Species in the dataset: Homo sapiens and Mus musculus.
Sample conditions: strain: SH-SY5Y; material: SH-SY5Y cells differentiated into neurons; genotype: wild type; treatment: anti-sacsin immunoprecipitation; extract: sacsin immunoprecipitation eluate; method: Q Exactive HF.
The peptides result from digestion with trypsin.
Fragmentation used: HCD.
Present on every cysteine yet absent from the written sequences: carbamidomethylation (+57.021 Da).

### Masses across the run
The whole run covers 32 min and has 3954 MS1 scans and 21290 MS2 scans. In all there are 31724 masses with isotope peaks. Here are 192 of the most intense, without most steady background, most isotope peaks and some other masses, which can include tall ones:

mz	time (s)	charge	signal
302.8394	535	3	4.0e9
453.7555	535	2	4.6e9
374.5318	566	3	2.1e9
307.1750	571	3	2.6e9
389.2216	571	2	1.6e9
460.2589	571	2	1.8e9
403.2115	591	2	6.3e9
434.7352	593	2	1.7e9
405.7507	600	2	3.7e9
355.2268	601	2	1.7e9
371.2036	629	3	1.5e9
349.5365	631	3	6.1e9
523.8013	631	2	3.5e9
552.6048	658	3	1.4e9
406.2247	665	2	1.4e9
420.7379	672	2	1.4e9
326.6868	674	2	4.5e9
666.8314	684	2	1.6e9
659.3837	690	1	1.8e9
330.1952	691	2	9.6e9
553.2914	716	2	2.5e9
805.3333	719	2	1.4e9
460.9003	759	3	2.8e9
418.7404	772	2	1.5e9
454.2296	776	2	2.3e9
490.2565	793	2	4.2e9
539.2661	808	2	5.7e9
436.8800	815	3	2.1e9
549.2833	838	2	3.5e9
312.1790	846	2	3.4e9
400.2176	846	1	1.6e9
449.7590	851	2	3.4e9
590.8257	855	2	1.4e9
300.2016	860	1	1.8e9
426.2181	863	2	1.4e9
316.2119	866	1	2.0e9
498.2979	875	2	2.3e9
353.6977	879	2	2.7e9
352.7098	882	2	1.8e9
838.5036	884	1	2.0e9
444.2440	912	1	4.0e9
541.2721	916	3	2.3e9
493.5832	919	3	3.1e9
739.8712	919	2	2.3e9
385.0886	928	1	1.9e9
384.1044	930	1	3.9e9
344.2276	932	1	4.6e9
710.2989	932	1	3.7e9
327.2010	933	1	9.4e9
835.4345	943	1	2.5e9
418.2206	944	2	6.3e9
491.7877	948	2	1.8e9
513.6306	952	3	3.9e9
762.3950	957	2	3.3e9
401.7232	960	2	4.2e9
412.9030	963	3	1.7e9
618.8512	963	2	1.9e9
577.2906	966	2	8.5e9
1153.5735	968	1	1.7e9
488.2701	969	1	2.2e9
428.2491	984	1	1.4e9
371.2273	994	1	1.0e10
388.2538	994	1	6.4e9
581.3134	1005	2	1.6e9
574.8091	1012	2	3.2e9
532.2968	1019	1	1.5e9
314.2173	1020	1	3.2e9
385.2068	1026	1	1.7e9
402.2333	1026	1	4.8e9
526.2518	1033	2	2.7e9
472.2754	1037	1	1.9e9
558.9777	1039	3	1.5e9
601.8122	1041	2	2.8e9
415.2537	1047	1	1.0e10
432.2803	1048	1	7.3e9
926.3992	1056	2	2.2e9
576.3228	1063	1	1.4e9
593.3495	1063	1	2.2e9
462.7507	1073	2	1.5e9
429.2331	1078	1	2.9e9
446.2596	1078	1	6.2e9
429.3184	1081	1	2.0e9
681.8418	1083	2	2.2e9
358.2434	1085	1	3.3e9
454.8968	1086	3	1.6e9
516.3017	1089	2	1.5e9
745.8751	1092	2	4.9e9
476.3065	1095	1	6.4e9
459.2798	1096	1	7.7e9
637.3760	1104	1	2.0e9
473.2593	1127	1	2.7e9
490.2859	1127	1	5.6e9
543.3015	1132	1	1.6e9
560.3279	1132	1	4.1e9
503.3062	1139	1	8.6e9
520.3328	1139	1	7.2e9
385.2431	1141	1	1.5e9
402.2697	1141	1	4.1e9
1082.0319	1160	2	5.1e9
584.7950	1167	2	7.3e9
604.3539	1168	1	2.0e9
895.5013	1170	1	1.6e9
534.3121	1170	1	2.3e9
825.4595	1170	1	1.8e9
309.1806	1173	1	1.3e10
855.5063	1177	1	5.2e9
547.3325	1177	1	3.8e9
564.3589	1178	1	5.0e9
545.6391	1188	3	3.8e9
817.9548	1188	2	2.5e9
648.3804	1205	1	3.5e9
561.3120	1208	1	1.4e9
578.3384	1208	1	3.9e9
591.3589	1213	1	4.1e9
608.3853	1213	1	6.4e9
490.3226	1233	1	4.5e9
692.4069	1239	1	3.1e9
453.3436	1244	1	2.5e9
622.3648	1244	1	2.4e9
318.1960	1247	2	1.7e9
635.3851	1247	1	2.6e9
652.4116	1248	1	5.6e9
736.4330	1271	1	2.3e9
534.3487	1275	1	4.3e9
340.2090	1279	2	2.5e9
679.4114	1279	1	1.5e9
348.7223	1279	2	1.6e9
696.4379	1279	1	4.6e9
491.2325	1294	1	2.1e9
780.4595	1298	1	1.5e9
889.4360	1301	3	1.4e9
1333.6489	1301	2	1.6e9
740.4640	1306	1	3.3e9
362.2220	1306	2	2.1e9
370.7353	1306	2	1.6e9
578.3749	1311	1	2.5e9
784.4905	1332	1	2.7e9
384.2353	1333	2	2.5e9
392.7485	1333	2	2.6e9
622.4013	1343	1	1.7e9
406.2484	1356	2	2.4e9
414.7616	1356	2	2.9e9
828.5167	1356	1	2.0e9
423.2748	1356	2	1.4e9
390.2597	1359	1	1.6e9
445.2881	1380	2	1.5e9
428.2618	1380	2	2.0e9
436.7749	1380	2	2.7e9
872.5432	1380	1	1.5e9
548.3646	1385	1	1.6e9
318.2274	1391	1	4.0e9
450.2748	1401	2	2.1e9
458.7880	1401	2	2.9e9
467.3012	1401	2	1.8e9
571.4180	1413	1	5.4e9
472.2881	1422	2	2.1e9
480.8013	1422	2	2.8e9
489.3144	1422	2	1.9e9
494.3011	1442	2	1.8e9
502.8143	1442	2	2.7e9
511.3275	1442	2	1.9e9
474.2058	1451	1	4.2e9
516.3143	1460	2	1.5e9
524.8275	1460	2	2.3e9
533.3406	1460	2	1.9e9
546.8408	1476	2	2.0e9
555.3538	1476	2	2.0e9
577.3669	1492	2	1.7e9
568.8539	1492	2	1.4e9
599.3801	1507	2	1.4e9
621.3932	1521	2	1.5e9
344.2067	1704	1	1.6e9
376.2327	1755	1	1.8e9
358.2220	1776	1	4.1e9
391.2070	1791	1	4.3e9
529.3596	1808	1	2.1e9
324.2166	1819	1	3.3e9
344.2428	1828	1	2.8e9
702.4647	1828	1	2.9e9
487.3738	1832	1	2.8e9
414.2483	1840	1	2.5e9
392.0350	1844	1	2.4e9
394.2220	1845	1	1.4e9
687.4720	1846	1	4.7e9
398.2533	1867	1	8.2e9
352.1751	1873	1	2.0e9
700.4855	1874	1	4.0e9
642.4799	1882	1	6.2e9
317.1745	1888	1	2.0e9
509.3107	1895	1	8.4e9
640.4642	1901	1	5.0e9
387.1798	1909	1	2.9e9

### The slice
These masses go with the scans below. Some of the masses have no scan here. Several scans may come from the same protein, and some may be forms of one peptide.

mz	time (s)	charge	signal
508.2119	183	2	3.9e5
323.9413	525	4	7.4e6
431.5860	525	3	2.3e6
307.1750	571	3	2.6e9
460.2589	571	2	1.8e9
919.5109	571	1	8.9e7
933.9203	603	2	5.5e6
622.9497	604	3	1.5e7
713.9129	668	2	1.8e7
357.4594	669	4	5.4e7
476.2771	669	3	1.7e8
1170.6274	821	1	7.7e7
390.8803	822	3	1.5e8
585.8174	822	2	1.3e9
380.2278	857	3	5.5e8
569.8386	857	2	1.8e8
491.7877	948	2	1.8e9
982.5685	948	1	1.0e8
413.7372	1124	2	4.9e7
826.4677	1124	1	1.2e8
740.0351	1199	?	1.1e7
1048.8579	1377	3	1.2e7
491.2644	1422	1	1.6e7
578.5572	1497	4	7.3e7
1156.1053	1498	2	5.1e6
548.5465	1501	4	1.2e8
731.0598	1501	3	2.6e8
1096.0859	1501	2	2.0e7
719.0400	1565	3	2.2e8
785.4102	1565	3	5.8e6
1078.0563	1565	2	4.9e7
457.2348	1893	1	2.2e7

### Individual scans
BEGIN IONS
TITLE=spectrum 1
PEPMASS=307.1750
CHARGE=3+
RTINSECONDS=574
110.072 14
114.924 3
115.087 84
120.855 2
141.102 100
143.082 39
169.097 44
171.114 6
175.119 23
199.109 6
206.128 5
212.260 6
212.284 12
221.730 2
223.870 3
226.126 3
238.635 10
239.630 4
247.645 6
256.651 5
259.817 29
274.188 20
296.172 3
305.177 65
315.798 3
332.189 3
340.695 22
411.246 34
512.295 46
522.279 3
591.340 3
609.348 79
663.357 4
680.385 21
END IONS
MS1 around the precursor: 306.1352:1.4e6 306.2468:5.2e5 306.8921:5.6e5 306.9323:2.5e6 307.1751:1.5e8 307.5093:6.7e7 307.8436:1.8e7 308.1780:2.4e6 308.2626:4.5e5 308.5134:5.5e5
Assignments:
immonium H: 110.072
a2: 115.087
internal AP-CO: 141.102
b2: 143.082
internal AP: 169.097
internal PT-CO: 171.114
y1: 175.119
internal PT: 199.109
y3++: 206.128
y4-H2O++: 247.645
y4++: 256.651
y7+++: 259.817
y2: 274.188
y5-H2O++: 296.172
y5++: 305.177
y6++: 340.695
y3: 411.246
y4: 512.295
y5-H2O: 591.340
y5: 609.348
y6-NH3: 663.357
y6: 680.385
Potential peptides:
  AAPAPTHVR - high

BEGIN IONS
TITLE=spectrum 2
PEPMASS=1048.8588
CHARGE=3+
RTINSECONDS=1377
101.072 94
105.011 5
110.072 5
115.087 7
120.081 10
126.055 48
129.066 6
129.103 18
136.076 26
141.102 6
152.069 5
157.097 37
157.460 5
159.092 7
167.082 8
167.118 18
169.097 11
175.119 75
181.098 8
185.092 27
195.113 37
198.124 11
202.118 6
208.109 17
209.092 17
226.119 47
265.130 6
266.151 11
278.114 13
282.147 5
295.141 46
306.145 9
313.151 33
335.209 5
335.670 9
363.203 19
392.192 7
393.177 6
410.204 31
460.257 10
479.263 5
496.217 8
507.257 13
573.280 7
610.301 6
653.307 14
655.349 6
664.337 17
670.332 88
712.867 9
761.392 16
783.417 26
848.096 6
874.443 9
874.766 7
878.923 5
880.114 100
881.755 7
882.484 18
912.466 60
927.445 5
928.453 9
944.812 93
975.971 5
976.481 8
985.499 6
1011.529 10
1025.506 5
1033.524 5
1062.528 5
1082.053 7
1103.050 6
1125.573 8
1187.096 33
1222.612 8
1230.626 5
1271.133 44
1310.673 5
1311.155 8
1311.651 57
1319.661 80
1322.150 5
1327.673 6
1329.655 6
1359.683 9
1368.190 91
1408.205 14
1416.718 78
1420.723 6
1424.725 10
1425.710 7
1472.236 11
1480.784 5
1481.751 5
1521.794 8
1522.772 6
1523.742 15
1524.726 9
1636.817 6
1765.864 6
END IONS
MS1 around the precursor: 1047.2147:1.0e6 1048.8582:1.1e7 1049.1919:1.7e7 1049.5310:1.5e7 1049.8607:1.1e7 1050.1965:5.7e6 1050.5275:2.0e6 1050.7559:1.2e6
Assignments:
immonium Q: 101.072
internal PA-CO: 141.102
a2: 157.097
immonium W: 159.092
b2-H2O: 167.082
internal PP-CO: 167.118
internal PA: 169.097
y1: 175.119
b2: 185.092
internal PP: 195.113
internal PQ-CO: 198.124
internal PQ: 226.119
internal PPA: 266.151
b3-H2O: 295.141
b3: 313.151
y5++: 335.670
internal PPPA: 363.203
b4-H2O: 392.192
b4-NH3: 393.177
b4: 410.204
internal PPPPA: 460.257
a5: 479.263
internal PPWD: 496.217
b5: 507.257
y4: 573.280
y5-NH3: 653.307
y5: 670.332
y6: 783.417
y7: 882.484
y25+++: 944.812
y8: 1011.529
y18++: 1103.050
y9: 1125.573
y20++: 1187.096
y21++: 1222.612
y22++: 1271.133
y23-NH3++: 1311.155
y10: 1311.651
y23++: 1319.661
y24-NH3++: 1359.683
y24++: 1368.190
y25-NH3++: 1408.205
y25++: 1416.718
y26-NH3++: 1472.236
y12: 1523.742
y13: 1636.817
y14: 1765.864
Potential peptides:
  SPQPPPPAPAPARDELPDWNEVLPPWDR - high

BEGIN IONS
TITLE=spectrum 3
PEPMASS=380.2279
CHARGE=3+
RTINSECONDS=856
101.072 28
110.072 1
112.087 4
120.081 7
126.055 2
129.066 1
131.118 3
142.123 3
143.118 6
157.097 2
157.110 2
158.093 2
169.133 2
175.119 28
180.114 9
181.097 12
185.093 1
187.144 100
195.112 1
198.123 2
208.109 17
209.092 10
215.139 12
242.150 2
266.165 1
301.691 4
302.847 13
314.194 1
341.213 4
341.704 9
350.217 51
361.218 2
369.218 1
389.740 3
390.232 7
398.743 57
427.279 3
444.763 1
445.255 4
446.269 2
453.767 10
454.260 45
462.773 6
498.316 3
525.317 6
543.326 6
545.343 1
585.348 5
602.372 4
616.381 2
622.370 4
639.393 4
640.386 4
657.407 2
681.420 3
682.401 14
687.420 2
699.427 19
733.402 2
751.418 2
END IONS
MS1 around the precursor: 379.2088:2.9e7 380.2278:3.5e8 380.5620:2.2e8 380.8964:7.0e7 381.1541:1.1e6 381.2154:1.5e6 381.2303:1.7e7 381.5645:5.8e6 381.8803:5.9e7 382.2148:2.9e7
Assignments:
immonium Q: 101.072
immonium R-NH3: 112.087
internal PS-CO: 157.097
y1-H2O: 157.110
y1-NH3: 158.093
y1: 175.119
internal PS: 185.093
a2: 187.144
internal PP: 195.112
b2: 215.139
internal LQ: 242.150
y7+++: 266.165
y5++: 301.691
y2-NH3: 314.194
y6-H2O++: 341.213
y6-NH3++: 341.704
y6++: 350.217
y7-H2O++: 389.740
y7-NH3++: 390.232
y7++: 398.743
y3-NH3: 427.279
y8-H2O++: 453.767
y8-NH3++: 454.260
y8++: 462.773
y4-NH3: 498.316
internal PSALR: 525.317
y5-NH3: 585.348
y5: 602.372
internal PPSALR: 622.370
y6-H2O: 681.420
y6-NH3: 682.401
y6: 699.427
Potential peptides:
  TLQPPSALRR - high

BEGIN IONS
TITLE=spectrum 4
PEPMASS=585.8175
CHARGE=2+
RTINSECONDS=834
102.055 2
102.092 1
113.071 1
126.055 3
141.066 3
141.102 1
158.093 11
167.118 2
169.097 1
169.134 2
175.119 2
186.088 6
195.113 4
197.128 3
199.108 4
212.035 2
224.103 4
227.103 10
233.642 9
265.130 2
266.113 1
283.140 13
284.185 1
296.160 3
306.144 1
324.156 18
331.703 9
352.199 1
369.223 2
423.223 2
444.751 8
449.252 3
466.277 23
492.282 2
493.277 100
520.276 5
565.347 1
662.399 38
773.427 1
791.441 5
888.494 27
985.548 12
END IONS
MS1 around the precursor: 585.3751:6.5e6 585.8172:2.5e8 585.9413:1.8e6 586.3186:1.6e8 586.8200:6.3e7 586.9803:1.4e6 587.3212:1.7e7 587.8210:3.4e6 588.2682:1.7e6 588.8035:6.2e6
Assignments:
immonium E: 102.055
internal AP-CO: 141.102
a2: 158.093
internal PP-CO: 167.118
internal AP: 169.097
internal PV-CO: 169.134
y1: 175.119
b2: 186.088
internal PP: 195.113
internal PV: 197.128
internal PE-CO: 199.108
internal PE: 227.103
b3-H2O: 265.130
b3-NH3: 266.113
b3: 283.140
internal PPE-H2O: 306.144
internal PPE: 324.156
y6++: 331.703
y3-NH3: 352.199
y3: 369.223
internal PEPV: 423.223
y8++: 444.751
y4-NH3: 449.252
y4: 466.277
y9++: 493.277
internal PPEPV: 520.276
y5: 565.347
y6: 662.399
y7-H2O: 773.427
y7: 791.441
y8: 888.494
y9: 985.548
Potential peptides:
  NAPPEPVPPPR - high

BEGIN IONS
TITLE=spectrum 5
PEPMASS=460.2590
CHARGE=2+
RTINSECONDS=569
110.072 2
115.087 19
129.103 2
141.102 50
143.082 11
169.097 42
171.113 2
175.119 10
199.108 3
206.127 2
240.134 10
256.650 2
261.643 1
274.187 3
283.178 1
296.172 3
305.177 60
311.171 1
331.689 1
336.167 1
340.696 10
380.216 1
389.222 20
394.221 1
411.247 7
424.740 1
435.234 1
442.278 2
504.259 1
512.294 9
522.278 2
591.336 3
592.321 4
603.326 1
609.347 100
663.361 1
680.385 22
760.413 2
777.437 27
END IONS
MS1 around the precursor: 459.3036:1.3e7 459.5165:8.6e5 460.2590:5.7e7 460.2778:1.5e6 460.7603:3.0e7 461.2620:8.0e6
Same neutral mass as scan 1, at another charge and at about the same time. The peaks in common include that scan's y2, y3, y4, y4++, y5, y5++, y6 and y6++.
Assignments:
immonium H: 110.072
a2: 115.087
internal AP-CO: 141.102
b2: 143.082
internal AP: 169.097
internal PT-CO: 171.113
y1: 175.119
internal PT: 199.108
b3: 240.134
y4++: 256.650
y2: 274.187
a4: 283.178
y5-H2O++: 296.172
y5++: 305.177
b4: 311.171
y6-H2O++: 331.689
internal PTH: 336.167
y6++: 340.696
y7-H2O++: 380.216
y7++: 389.222
y3-NH3: 394.221
y3: 411.247
y8++: 424.740
internal PTHV: 435.234
internal PAPTH: 504.259
y4: 512.294
y5-H2O: 591.336
y5-NH3: 592.321
internal PAPTHV: 603.326
y5: 609.347
y6-NH3: 663.361
y6: 680.385
y7-NH3: 760.413
y7: 777.437
Potential peptides:
  AAPAPTHVR - high

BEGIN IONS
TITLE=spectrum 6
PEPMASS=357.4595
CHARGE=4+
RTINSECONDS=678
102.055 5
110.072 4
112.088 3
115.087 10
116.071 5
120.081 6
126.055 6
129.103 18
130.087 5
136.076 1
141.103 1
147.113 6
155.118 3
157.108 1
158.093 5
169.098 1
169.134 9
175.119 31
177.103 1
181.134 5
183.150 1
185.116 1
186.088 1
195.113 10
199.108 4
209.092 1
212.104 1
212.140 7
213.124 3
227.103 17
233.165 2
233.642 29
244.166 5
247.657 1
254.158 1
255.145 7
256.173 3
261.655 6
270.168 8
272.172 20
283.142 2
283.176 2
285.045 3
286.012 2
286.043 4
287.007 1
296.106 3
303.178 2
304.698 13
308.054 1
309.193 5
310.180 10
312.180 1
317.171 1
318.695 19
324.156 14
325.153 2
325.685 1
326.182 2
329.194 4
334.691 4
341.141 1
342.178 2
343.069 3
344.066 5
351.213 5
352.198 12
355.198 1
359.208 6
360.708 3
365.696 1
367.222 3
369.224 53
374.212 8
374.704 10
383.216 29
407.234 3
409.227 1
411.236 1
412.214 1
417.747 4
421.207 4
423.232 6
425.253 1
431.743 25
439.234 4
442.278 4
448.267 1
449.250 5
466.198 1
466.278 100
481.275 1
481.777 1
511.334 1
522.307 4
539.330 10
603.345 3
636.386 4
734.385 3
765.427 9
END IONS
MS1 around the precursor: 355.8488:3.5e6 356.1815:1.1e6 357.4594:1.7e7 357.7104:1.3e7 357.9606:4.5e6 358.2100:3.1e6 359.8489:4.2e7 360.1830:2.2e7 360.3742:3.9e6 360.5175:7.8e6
Against scan 4, the neutral mass is about 256.19 Da heavier. Recurring here: that scan's y1, y3 and y4. Shifted by that mass: scan 4's b2 to 442.278 (b4 here), b3 to 539.330 (b5 here).
Assignments:
immonium E: 102.055
immonium R-NH3: 112.088
b2++: 129.103
internal AP-CO: 141.103
y1-H2O: 157.108
y1-NH3: 158.093
internal AP: 169.098
y1: 175.119
y3++: 185.116
internal NA: 186.088
internal PP: 195.113
internal PE-CO: 199.108
internal PE-H2O: 209.092
internal PE: 227.103
y4++: 233.642
y2-NH3: 255.145
b5-NH3++: 261.655
b5++: 270.168
y2: 272.172
internal NAP: 283.142
y5++: 283.176
b6-NH3++: 310.180
b6++: 318.695
internal PPE: 324.156
y3-H2O: 351.213
y3-NH3: 352.198
y3: 369.224
b7-H2O++: 374.212
b7-NH3++: 374.704
b7++: 383.216
internal KNAP: 411.236
internal PPEP: 421.207
b8-NH3++: 423.232
b4-NH3: 425.253
b8++: 431.743
b4: 442.278
y4-H2O: 448.267
y4-NH3: 449.250
y4: 466.278
b9++: 481.275
b9++ 13C: 481.777
a5: 511.334
b5-NH3: 522.307
b5: 539.330
b6: 636.386
b7: 765.427
Potential peptides:
  KKNAPPEPVPPPR - high

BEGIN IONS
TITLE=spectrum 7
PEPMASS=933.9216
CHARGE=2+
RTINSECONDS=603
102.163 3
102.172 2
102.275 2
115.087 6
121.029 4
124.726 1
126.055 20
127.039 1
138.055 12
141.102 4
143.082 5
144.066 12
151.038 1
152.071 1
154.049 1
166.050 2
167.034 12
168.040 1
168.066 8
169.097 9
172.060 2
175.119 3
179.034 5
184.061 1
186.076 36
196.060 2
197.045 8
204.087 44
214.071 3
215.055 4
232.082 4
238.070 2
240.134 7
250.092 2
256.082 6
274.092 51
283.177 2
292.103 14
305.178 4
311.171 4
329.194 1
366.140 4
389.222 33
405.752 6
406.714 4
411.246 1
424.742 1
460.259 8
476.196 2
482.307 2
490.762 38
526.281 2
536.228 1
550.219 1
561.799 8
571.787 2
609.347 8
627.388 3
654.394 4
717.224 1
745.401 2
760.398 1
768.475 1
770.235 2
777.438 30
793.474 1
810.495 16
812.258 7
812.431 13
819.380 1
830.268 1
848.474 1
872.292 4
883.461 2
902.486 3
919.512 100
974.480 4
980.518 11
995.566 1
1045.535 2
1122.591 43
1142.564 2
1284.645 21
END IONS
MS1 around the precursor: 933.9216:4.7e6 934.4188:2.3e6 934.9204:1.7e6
Assignments:
a2: 115.087
HexNAc fragment: 138.055
internal AP-CO: 141.102
b2: 143.082
HexNAc fragment: 144.066
HexNAc-2H2O: 168.066
internal AP: 169.097
y1: 175.119
HexNAc-H2O: 186.076
HexNAc: 204.087
b3: 240.134
NeuAc-H2O: 274.092
a4: 283.177
NeuAc: 292.103
y5++: 305.178
b4: 311.171
HexHexNAc: 366.140
y7++: 389.222
y3: 411.246
y8++: 424.742
Y0++: 460.259
Y1++: 561.799
y5: 609.347
b8: 745.401
y7: 777.438
y8: 848.474
Y0: 919.512
Y1: 1122.591
Potential peptides:
  AAPAPT(O-HexNAc1Hex1NeuAc2)HVR - fairly high

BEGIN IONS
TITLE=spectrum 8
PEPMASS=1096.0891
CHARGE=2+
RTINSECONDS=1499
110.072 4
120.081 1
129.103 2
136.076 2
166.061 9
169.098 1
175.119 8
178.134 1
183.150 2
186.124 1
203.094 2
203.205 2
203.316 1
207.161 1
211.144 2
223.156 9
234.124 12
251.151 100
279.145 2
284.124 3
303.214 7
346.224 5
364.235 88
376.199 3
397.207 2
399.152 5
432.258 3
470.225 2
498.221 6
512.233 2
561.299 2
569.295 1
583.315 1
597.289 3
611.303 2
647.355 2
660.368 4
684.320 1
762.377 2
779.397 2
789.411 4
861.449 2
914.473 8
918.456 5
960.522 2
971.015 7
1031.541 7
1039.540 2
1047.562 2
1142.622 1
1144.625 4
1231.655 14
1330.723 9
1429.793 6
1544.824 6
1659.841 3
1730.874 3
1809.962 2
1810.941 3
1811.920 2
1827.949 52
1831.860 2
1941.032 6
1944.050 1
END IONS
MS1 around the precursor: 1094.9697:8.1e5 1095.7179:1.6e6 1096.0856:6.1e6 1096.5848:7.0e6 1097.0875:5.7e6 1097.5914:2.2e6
Assignments:
immonium H: 110.072
internal PA: 169.098
y1: 175.119
internal LP-CO: 183.150
internal LP: 211.144
a2: 223.156
b2: 251.151
internal PAD: 284.124
y2: 303.214
b3-H2O: 346.224
b3: 364.235
internal LPAD: 397.207
internal PADD: 399.152
y3: 432.258
internal PADDV: 498.221
y4: 561.299
internal PADDVV: 597.289
b6: 647.355
y5: 660.368
b7: 762.377
y6: 789.411
b8: 861.449
y16++: 914.473
y7: 918.456
b9: 960.522
y17++: 971.015
y8: 1031.541
y18++: 1039.540
b11-H2O: 1142.622
y9: 1144.625
y10: 1231.655
y11: 1330.723
y12: 1429.793
y13: 1544.824
y14: 1659.841
y15: 1730.874
y16: 1827.949
y17: 1941.032
Potential peptides:
  LHLPADDVVSIIEEVEEKR - high

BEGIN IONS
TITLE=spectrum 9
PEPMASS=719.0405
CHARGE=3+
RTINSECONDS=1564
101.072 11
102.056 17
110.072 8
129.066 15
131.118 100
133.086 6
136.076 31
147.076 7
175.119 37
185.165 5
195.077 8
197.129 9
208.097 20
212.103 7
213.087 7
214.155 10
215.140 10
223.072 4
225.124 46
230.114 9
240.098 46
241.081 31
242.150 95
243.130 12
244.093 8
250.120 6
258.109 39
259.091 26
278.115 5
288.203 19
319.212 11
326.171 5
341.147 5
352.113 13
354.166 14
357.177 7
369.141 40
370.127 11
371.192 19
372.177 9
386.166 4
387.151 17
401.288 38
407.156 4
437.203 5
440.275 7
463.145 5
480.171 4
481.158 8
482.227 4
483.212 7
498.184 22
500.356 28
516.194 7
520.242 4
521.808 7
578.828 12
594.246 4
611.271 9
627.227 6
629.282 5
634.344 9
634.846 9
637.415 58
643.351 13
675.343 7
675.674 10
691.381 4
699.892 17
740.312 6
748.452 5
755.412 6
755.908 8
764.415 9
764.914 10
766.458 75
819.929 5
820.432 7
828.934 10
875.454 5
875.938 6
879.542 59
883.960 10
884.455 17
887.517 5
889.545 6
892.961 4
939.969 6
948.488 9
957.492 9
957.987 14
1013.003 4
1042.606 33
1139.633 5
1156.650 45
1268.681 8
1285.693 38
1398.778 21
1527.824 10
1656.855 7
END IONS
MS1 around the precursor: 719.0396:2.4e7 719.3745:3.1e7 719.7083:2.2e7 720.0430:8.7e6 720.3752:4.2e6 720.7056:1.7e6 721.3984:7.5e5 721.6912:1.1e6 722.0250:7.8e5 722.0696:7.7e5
Assignments:
immonium Q: 101.072
immonium E: 102.056
immonium H: 110.072
immonium Y: 136.076
y1: 175.119
a2: 214.155
b2-NH3: 225.124
internal QE-CO: 230.114
internal QE-H2O: 240.098
internal EE-H2O: 241.081
b2: 242.150
internal EN: 244.093
internal NY-CO: 250.120
internal QE: 258.109
internal EE: 259.091
internal NY: 278.115
y2: 288.203
y5++: 319.212
b3-NH3: 354.166
internal LEN: 357.177
internal EQE-H2O: 369.141
b3: 371.192
internal EEL: 372.177
internal QEQ: 386.166
internal EQE: 387.151
y3: 401.288
internal ENY: 407.156
y7++: 440.275
b4-NH3: 482.227
y4: 500.356
internal EQEE: 516.194
internal LENY: 520.242
y8++: 521.808
y9++: 578.828
b5-NH3: 611.271
y10-H2O++: 634.344
y10-H2O++ 13C: 634.846
y5: 637.415
y10++: 643.351
y11-NH3++: 691.381
y11++: 699.892
b6-NH3: 740.312
y6-H2O: 748.452
y12-H2O++: 755.412
y12-H2O++ 13C: 755.908
y12++: 764.415
y12++ 13C: 764.914
y6: 766.458
y13-H2O++: 819.929
y13-H2O++ 13C: 820.432
y13++: 828.934
y7: 879.542
y14-H2O++: 883.960
y14-NH3++: 884.455
y14++: 892.961
y15-H2O++: 948.488
y15++: 957.492
y15++ 13C: 957.987
y16-NH3++: 1013.003
y8: 1042.606
y9-NH3: 1139.633
y9: 1156.650
y10: 1285.693
y11: 1398.778
y12: 1527.824
y13: 1656.855
Potential peptides:
  LQEQEELENYIEHVLLR - high

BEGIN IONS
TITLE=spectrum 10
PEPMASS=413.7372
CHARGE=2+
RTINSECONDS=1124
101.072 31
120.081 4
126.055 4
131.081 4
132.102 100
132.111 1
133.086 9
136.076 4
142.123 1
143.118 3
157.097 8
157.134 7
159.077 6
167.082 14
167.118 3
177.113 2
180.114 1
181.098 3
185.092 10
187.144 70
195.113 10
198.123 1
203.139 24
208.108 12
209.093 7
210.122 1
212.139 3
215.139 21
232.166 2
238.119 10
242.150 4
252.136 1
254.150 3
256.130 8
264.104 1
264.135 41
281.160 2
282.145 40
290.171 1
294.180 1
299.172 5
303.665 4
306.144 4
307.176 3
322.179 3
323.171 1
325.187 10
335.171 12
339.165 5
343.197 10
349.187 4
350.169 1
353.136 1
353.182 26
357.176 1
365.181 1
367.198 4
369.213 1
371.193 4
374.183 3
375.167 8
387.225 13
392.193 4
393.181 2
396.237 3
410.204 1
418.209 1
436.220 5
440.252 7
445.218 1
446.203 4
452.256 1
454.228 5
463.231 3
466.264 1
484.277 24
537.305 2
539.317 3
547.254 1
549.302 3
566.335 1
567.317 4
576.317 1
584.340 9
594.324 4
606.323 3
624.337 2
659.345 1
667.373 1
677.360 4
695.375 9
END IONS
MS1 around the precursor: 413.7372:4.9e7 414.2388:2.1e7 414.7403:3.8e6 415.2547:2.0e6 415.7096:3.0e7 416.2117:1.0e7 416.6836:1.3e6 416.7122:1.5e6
Compared with scan 3, this peptide measures about 312.20 Da lighter. Shared peaks include scan 3's b2. Shifted by that mass: scan 3's y5 to 290.171 (y3 here), y6 to 387.225 (y4 here).
Assignments:
immonium Q: 101.072
internal SA-CO: 131.081
y1: 132.102
internal PS-CO: 157.097
internal SA: 159.077
internal PS-H2O: 167.082
internal PP-CO: 167.118
internal PS: 185.092
a2: 187.144
internal PP: 195.113
y2: 203.139
b2: 215.139
internal PSA-H2O: 238.119
internal LQ: 242.150
internal PSA: 256.130
internal PPS-H2O: 264.135
internal PPS: 282.145
y3: 290.171
internal QPP: 323.171
b3-H2O: 325.187
b3: 343.197
internal PPSA: 353.182
y4-H2O: 369.213
y4: 387.225
internal QPPS: 410.204
b4: 440.252
y5-H2O: 466.264
y5: 484.277
b5: 537.305
y6-H2O: 594.324
b6-H2O: 606.323
b6: 624.337
b7-H2O: 677.360
b7: 695.375
Potential peptides:
  TLQPPSAL - high

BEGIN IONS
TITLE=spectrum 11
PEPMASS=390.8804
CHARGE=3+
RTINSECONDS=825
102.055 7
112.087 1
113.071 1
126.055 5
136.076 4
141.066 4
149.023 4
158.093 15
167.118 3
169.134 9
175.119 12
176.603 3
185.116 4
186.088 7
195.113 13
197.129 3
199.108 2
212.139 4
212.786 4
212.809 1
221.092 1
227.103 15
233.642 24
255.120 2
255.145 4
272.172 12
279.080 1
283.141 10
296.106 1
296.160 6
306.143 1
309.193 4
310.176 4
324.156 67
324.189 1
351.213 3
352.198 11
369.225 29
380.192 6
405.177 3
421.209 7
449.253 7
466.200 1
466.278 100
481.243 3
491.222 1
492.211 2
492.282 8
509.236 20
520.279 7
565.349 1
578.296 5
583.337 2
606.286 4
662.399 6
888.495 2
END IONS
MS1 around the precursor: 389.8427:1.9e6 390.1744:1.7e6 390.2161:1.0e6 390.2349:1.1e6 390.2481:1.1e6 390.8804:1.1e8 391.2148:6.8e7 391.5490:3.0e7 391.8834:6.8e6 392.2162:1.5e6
Same neutral mass as scan 4, at another charge and at about the same time. The peaks in common include scan 4's b2, b3, y1, y3, y4, y5, y6 and y8.
Assignments:
immonium E: 102.055
immonium R-NH3: 112.087
a2: 158.093
internal PP-CO: 167.118
internal PV-CO: 169.134
y1: 175.119
y3-NH3++: 176.603
y3++: 185.116
b2: 186.088
internal PP: 195.113
internal PV: 197.129
internal PE-CO: 199.108
internal PE: 227.103
y4++: 233.642
a3: 255.145
y2: 272.172
b3: 283.141
internal PPE-H2O: 306.143
internal PPE: 324.156
y3-H2O: 351.213
y3-NH3: 352.198
y3: 369.225
b4: 380.192
internal PPEP: 421.209
y4-NH3: 449.253
y4: 466.278
a5: 481.243
b5-H2O: 491.222
b5-NH3: 492.211
b5: 509.236
y10-NH3++: 520.279
y5: 565.349
a6: 578.296
b6: 606.286
y6: 662.399
y8: 888.495
Potential peptides:
  NAPPEPVPPPR - high

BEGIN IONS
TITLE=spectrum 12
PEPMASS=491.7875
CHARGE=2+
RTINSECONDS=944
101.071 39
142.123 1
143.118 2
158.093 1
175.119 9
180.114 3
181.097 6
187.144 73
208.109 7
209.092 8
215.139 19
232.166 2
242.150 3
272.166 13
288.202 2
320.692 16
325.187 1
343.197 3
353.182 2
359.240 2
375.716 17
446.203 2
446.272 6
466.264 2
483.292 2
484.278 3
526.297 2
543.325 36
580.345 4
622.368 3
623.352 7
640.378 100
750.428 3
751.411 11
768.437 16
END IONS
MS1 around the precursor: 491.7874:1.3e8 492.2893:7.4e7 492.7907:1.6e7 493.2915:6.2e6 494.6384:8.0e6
Compared with scan 10, this peptide measures about 156.10 Da heavier. Shared peaks include that scan's b2 and b3. Shifted by that mass: scan 10's y1 to 288.202 (y2 here), y2 to 359.240 (y3 here), y3 to 446.272 (y4 here), y4 to 543.325 (y5 here), y5 to 640.378 (y6 here).
Assignments:
immonium Q: 101.071
y1-NH3: 158.093
y1: 175.119
a2: 187.144
b2: 215.139
internal LQ: 242.150
y5++: 272.166
y2: 288.202
y6++: 320.692
b3-H2O: 325.187
b3: 343.197
internal PPSA: 353.182
y3: 359.240
y7-H2O++: 375.716
y4: 446.272
internal PPSAL: 466.264
y5-NH3: 526.297
y5: 543.325
y6-H2O: 622.368
y6-NH3: 623.352
y6: 640.378
y7-H2O: 750.428
y7-NH3: 751.411
y7: 768.437
Potential peptides:
  TLQPPSALR - high

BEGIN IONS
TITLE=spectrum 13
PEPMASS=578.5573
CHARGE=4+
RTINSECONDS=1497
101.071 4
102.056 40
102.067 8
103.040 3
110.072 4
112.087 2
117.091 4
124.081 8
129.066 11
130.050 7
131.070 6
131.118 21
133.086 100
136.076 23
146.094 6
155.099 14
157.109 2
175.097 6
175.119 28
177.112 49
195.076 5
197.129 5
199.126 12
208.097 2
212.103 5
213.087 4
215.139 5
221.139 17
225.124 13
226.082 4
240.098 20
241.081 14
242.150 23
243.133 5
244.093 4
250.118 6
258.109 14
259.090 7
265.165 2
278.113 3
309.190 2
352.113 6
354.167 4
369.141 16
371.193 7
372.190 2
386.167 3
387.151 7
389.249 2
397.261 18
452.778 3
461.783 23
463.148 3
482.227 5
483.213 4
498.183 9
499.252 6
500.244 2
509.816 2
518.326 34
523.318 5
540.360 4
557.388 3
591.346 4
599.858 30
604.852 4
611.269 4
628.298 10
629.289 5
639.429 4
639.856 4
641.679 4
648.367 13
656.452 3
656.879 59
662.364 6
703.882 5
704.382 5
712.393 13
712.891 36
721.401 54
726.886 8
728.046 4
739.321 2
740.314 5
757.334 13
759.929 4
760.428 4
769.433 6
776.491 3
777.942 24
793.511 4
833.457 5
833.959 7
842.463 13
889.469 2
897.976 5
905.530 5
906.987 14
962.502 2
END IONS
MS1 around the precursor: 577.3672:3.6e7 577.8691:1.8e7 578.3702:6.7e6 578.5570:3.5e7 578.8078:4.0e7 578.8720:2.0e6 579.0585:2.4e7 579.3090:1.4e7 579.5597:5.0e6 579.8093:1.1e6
Against scan 9, the neutral mass is about 156.10 Da heavier. The peaks in common include that scan's b2, b3 and y1. Moved by the same mass, divided by the ion's charge: scan 9's y3 to 557.388 (y4 here), y4 to 656.452 (y5 here), y5 to 793.511 (y6 here), y5++ to 397.261 (y6++ here), y7++ to 518.326 (y8++ here).
Assignments:
immonium Q: 101.071
immonium E: 102.056
immonium H: 110.072
immonium R-NH3: 112.087
immonium Y: 136.076
y1-H2O: 157.109
y1: 175.119
internal EL-CO: 215.139
b2-NH3: 225.124
internal EN-H2O: 226.082
internal QE-H2O: 240.098
b2: 242.150
internal EL: 243.133
internal EN: 244.093
internal NY-CO: 250.118
internal QE: 258.109
internal NY: 278.113
b3-NH3: 354.167
internal EQE-H2O: 369.141
b3: 371.193
internal QEQ: 386.167
internal EQE: 387.151
y6++: 397.261
y7-H2O++: 452.778
y7++: 461.783
b4-NH3: 482.227
b4: 499.252
y8-NH3++: 509.816
y8++: 518.326
y4-NH3: 540.360
y4: 557.388
y9-NH3++: 591.346
y9++: 599.858
b5-NH3: 611.269
b5: 628.298
y5-NH3: 639.429
y10-NH3++: 648.367
y5: 656.452
y10++: 656.879
y11-H2O++: 712.393
y11-NH3++: 712.891
y11++: 721.401
b6-H2O: 739.321
b6-NH3: 740.314
b6: 757.334
y12-NH3++: 769.433
y6-NH3: 776.491
y12++: 777.942
y6: 793.511
y13-H2O++: 833.457
y13-H2O++ 13C: 833.959
y13++: 842.463
y14-H2O++: 897.976
y7-NH3: 905.530
y14++: 906.987
y15-NH3++: 962.502
Potential peptides:
  LQEQEELENYIEHVLLRR - high

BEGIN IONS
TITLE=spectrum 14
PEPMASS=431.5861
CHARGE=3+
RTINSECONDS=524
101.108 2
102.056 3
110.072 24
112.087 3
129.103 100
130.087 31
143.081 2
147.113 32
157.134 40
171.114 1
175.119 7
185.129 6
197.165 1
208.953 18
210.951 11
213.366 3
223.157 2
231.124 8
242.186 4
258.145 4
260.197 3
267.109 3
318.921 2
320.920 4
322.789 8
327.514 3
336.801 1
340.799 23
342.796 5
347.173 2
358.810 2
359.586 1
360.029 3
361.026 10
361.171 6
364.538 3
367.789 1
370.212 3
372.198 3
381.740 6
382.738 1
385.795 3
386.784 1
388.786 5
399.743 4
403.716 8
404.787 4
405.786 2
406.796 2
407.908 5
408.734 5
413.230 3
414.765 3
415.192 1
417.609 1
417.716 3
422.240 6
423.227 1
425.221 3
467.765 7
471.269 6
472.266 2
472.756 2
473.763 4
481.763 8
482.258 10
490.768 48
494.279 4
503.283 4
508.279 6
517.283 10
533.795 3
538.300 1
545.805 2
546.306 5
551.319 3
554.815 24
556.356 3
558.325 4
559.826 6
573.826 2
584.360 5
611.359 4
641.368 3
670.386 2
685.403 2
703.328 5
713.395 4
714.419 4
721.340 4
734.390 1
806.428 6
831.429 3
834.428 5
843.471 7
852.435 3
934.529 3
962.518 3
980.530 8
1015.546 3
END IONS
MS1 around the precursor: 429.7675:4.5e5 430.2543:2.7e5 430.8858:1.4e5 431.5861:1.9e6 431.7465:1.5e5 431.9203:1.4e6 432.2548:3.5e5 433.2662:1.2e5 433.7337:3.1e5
Assignments:
immonium K: 101.108
immonium E: 102.056
immonium H: 110.072
immonium R-NH3: 112.087
y1-H2O: 129.103
y1-NH3: 130.087
y1: 147.113
a2: 157.134
b2: 185.129
y2-H2O: 242.186
y2: 260.197
internal HE: 267.109
y8+++: 327.514
y9+++: 370.212
y10+++: 407.908
y7-H2O++: 413.230
y7++: 422.240
b8++: 473.763
y8-H2O++: 481.763
y8-NH3++: 482.258
y8++: 490.768
b9-H2O++: 508.279
b9++: 517.283
y9-H2O++: 545.805
y9-NH3++: 546.306
y9++: 554.815
y5: 558.325
b10++: 573.826
y10++: 611.359
y6: 714.419
y7: 843.471
y8-H2O: 962.518
y8: 980.530
b9-H2O: 1015.546
Potential peptides:
  ALKHERPNSIK - high

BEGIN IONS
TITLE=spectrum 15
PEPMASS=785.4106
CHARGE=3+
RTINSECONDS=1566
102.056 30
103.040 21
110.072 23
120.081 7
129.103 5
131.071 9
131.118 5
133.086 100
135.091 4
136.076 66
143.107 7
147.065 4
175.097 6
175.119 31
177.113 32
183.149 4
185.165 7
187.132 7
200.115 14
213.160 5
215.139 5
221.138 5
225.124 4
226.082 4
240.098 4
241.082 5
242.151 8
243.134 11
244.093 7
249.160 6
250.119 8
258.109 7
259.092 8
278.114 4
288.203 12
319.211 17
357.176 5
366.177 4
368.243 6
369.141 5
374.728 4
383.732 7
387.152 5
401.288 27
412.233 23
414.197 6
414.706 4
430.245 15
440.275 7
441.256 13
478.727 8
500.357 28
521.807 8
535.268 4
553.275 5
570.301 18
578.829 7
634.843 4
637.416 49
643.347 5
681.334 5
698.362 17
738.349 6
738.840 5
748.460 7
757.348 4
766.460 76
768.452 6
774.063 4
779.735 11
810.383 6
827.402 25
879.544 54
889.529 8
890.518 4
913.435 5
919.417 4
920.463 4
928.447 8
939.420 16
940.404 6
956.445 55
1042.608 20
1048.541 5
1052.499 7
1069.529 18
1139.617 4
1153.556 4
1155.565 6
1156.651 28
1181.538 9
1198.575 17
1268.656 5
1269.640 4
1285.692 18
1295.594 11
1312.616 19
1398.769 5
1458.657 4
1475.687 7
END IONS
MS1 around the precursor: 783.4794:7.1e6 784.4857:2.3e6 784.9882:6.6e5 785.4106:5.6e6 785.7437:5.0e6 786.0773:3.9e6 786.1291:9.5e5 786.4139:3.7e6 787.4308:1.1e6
Against scan 9, the neutral mass is about 199.11 Da heavier. Shared peaks include scan 9's y7++, y8, y8++, y9, y9++, y10, y10++ and y11. Shifted by that mass: that scan's b2 to 441.256 (b3 here), b3 to 570.301 (b4 here).
Assignments:
immonium E: 102.056
immonium H: 110.072
immonium Y: 136.076
y1: 175.119
internal VL-CO: 185.165
b1: 200.115
internal VL: 213.160
internal EL-CO: 215.139
internal EL-H2O: 225.124
internal EN-H2O: 226.082
internal QE-H2O: 240.098
internal EE-H2O: 241.082
internal LQ: 242.151
internal EL: 243.134
internal EN: 244.093
internal NY-CO: 250.119
internal QE: 258.109
internal EE: 259.092
internal NY: 278.114
y2: 288.203
y5++: 319.211
internal LEN: 357.176
internal EHV: 366.177
internal EQE-H2O: 369.141
y6-H2O++: 374.728
y6++: 383.732
internal EQE: 387.152
y3: 401.288
y7++: 440.275
b3: 441.256
b7++: 478.727
y4: 500.357
y8++: 521.807
b8++: 535.268
b4-NH3: 553.275
b4: 570.301
y9++: 578.829
y10-NH3++: 634.843
y5: 637.416
y10++: 643.347
b5-NH3: 681.334
b5: 698.362
b11++: 738.349
y6: 766.460
parent-NH3+++: 779.735
b6-NH3: 810.383
b6: 827.402
y7: 879.544
b14-NH3++: 919.417
a7: 928.447
b7-NH3: 939.420
b7: 956.445
y8: 1042.608
b8-NH3: 1052.499
b8: 1069.529
y9-NH3: 1139.617
y9: 1156.651
b9-NH3: 1181.538
b9: 1198.575
y10-NH3: 1268.656
y10: 1285.692
b10-NH3: 1295.594
b10: 1312.616
y11: 1398.769
b11-NH3: 1458.657
b11: 1475.687
Potential peptides:
  (carb)-RLQEQEELENYIEHVLLR - medium

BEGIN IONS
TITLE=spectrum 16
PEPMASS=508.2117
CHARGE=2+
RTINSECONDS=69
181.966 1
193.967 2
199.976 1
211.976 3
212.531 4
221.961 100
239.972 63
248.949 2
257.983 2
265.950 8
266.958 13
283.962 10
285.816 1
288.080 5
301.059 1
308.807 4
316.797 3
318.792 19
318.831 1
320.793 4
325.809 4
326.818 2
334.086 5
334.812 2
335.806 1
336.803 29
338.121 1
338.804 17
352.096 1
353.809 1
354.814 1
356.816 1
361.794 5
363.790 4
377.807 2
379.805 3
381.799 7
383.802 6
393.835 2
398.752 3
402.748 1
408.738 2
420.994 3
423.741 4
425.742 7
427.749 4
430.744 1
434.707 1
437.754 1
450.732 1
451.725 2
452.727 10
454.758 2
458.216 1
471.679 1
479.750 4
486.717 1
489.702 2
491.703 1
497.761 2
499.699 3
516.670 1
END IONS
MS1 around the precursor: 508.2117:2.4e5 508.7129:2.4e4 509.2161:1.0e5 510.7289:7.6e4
Assignments: nothing assigned
Potential peptides: no confident match

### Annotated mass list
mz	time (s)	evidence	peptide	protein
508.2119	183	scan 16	unknown	-
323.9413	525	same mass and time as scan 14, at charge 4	ALKHERPNSIK	SACS
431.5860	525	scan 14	ALKHERPNSIK	SACS
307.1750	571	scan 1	AAPAPTHVR	VGF
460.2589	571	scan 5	AAPAPTHVR	VGF
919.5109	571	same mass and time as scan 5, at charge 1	AAPAPTHVR	VGF
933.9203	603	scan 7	AAPAPT(O-HexNAc1Hex1NeuAc2)HVR	VGF
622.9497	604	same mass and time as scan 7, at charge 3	AAPAPT(O-HexNAc1Hex1NeuAc2)HVR	VGF
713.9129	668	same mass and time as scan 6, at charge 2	KKNAPPEPVPPPR	VGF
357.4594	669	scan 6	KKNAPPEPVPPPR	VGF
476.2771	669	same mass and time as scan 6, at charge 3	KKNAPPEPVPPPR	VGF
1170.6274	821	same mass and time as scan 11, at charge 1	NAPPEPVPPPR	VGF
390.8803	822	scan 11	NAPPEPVPPPR	VGF
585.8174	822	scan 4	NAPPEPVPPPR	VGF
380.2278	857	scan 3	TLQPPSALRR	VGF
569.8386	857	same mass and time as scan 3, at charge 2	TLQPPSALRR	VGF
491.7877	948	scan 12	TLQPPSALR	VGF
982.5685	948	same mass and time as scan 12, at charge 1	TLQPPSALR	VGF
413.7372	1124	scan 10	TLQPPSAL	VGF
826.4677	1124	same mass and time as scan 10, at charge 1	TLQPPSAL	VGF
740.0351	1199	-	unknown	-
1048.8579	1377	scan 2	SPQPPPPAPAPARDELPDWNEVLPPWDR	VGF
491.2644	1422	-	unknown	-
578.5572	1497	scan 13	LQEQEELENYIEHVLLRR	VGF
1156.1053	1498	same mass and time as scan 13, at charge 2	LQEQEELENYIEHVLLRR	VGF
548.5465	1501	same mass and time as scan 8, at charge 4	LHLPADDVVSIIEEVEEKR	VGF
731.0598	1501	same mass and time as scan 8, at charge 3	LHLPADDVVSIIEEVEEKR	VGF
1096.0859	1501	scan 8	LHLPADDVVSIIEEVEEKR	VGF
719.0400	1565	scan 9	LQEQEELENYIEHVLLR	VGF
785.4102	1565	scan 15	(carb)-RLQEQEELENYIEHVLLR (uncertain)	VGF, if the peptide is right
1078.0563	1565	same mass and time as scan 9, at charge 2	LQEQEELENYIEHVLLR	VGF
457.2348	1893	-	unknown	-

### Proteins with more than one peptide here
- Scans 1, 2, 3, 4, 5, 6, 7, 8, 9, 10, 11, 12 and 13: 10 peptides of Neurosecretory protein VGF (VGF, O15240). These scans cover residues 462-480, 483-532, 554-563 and 597-614 of its 615 residues. Scan 15 may belong here too.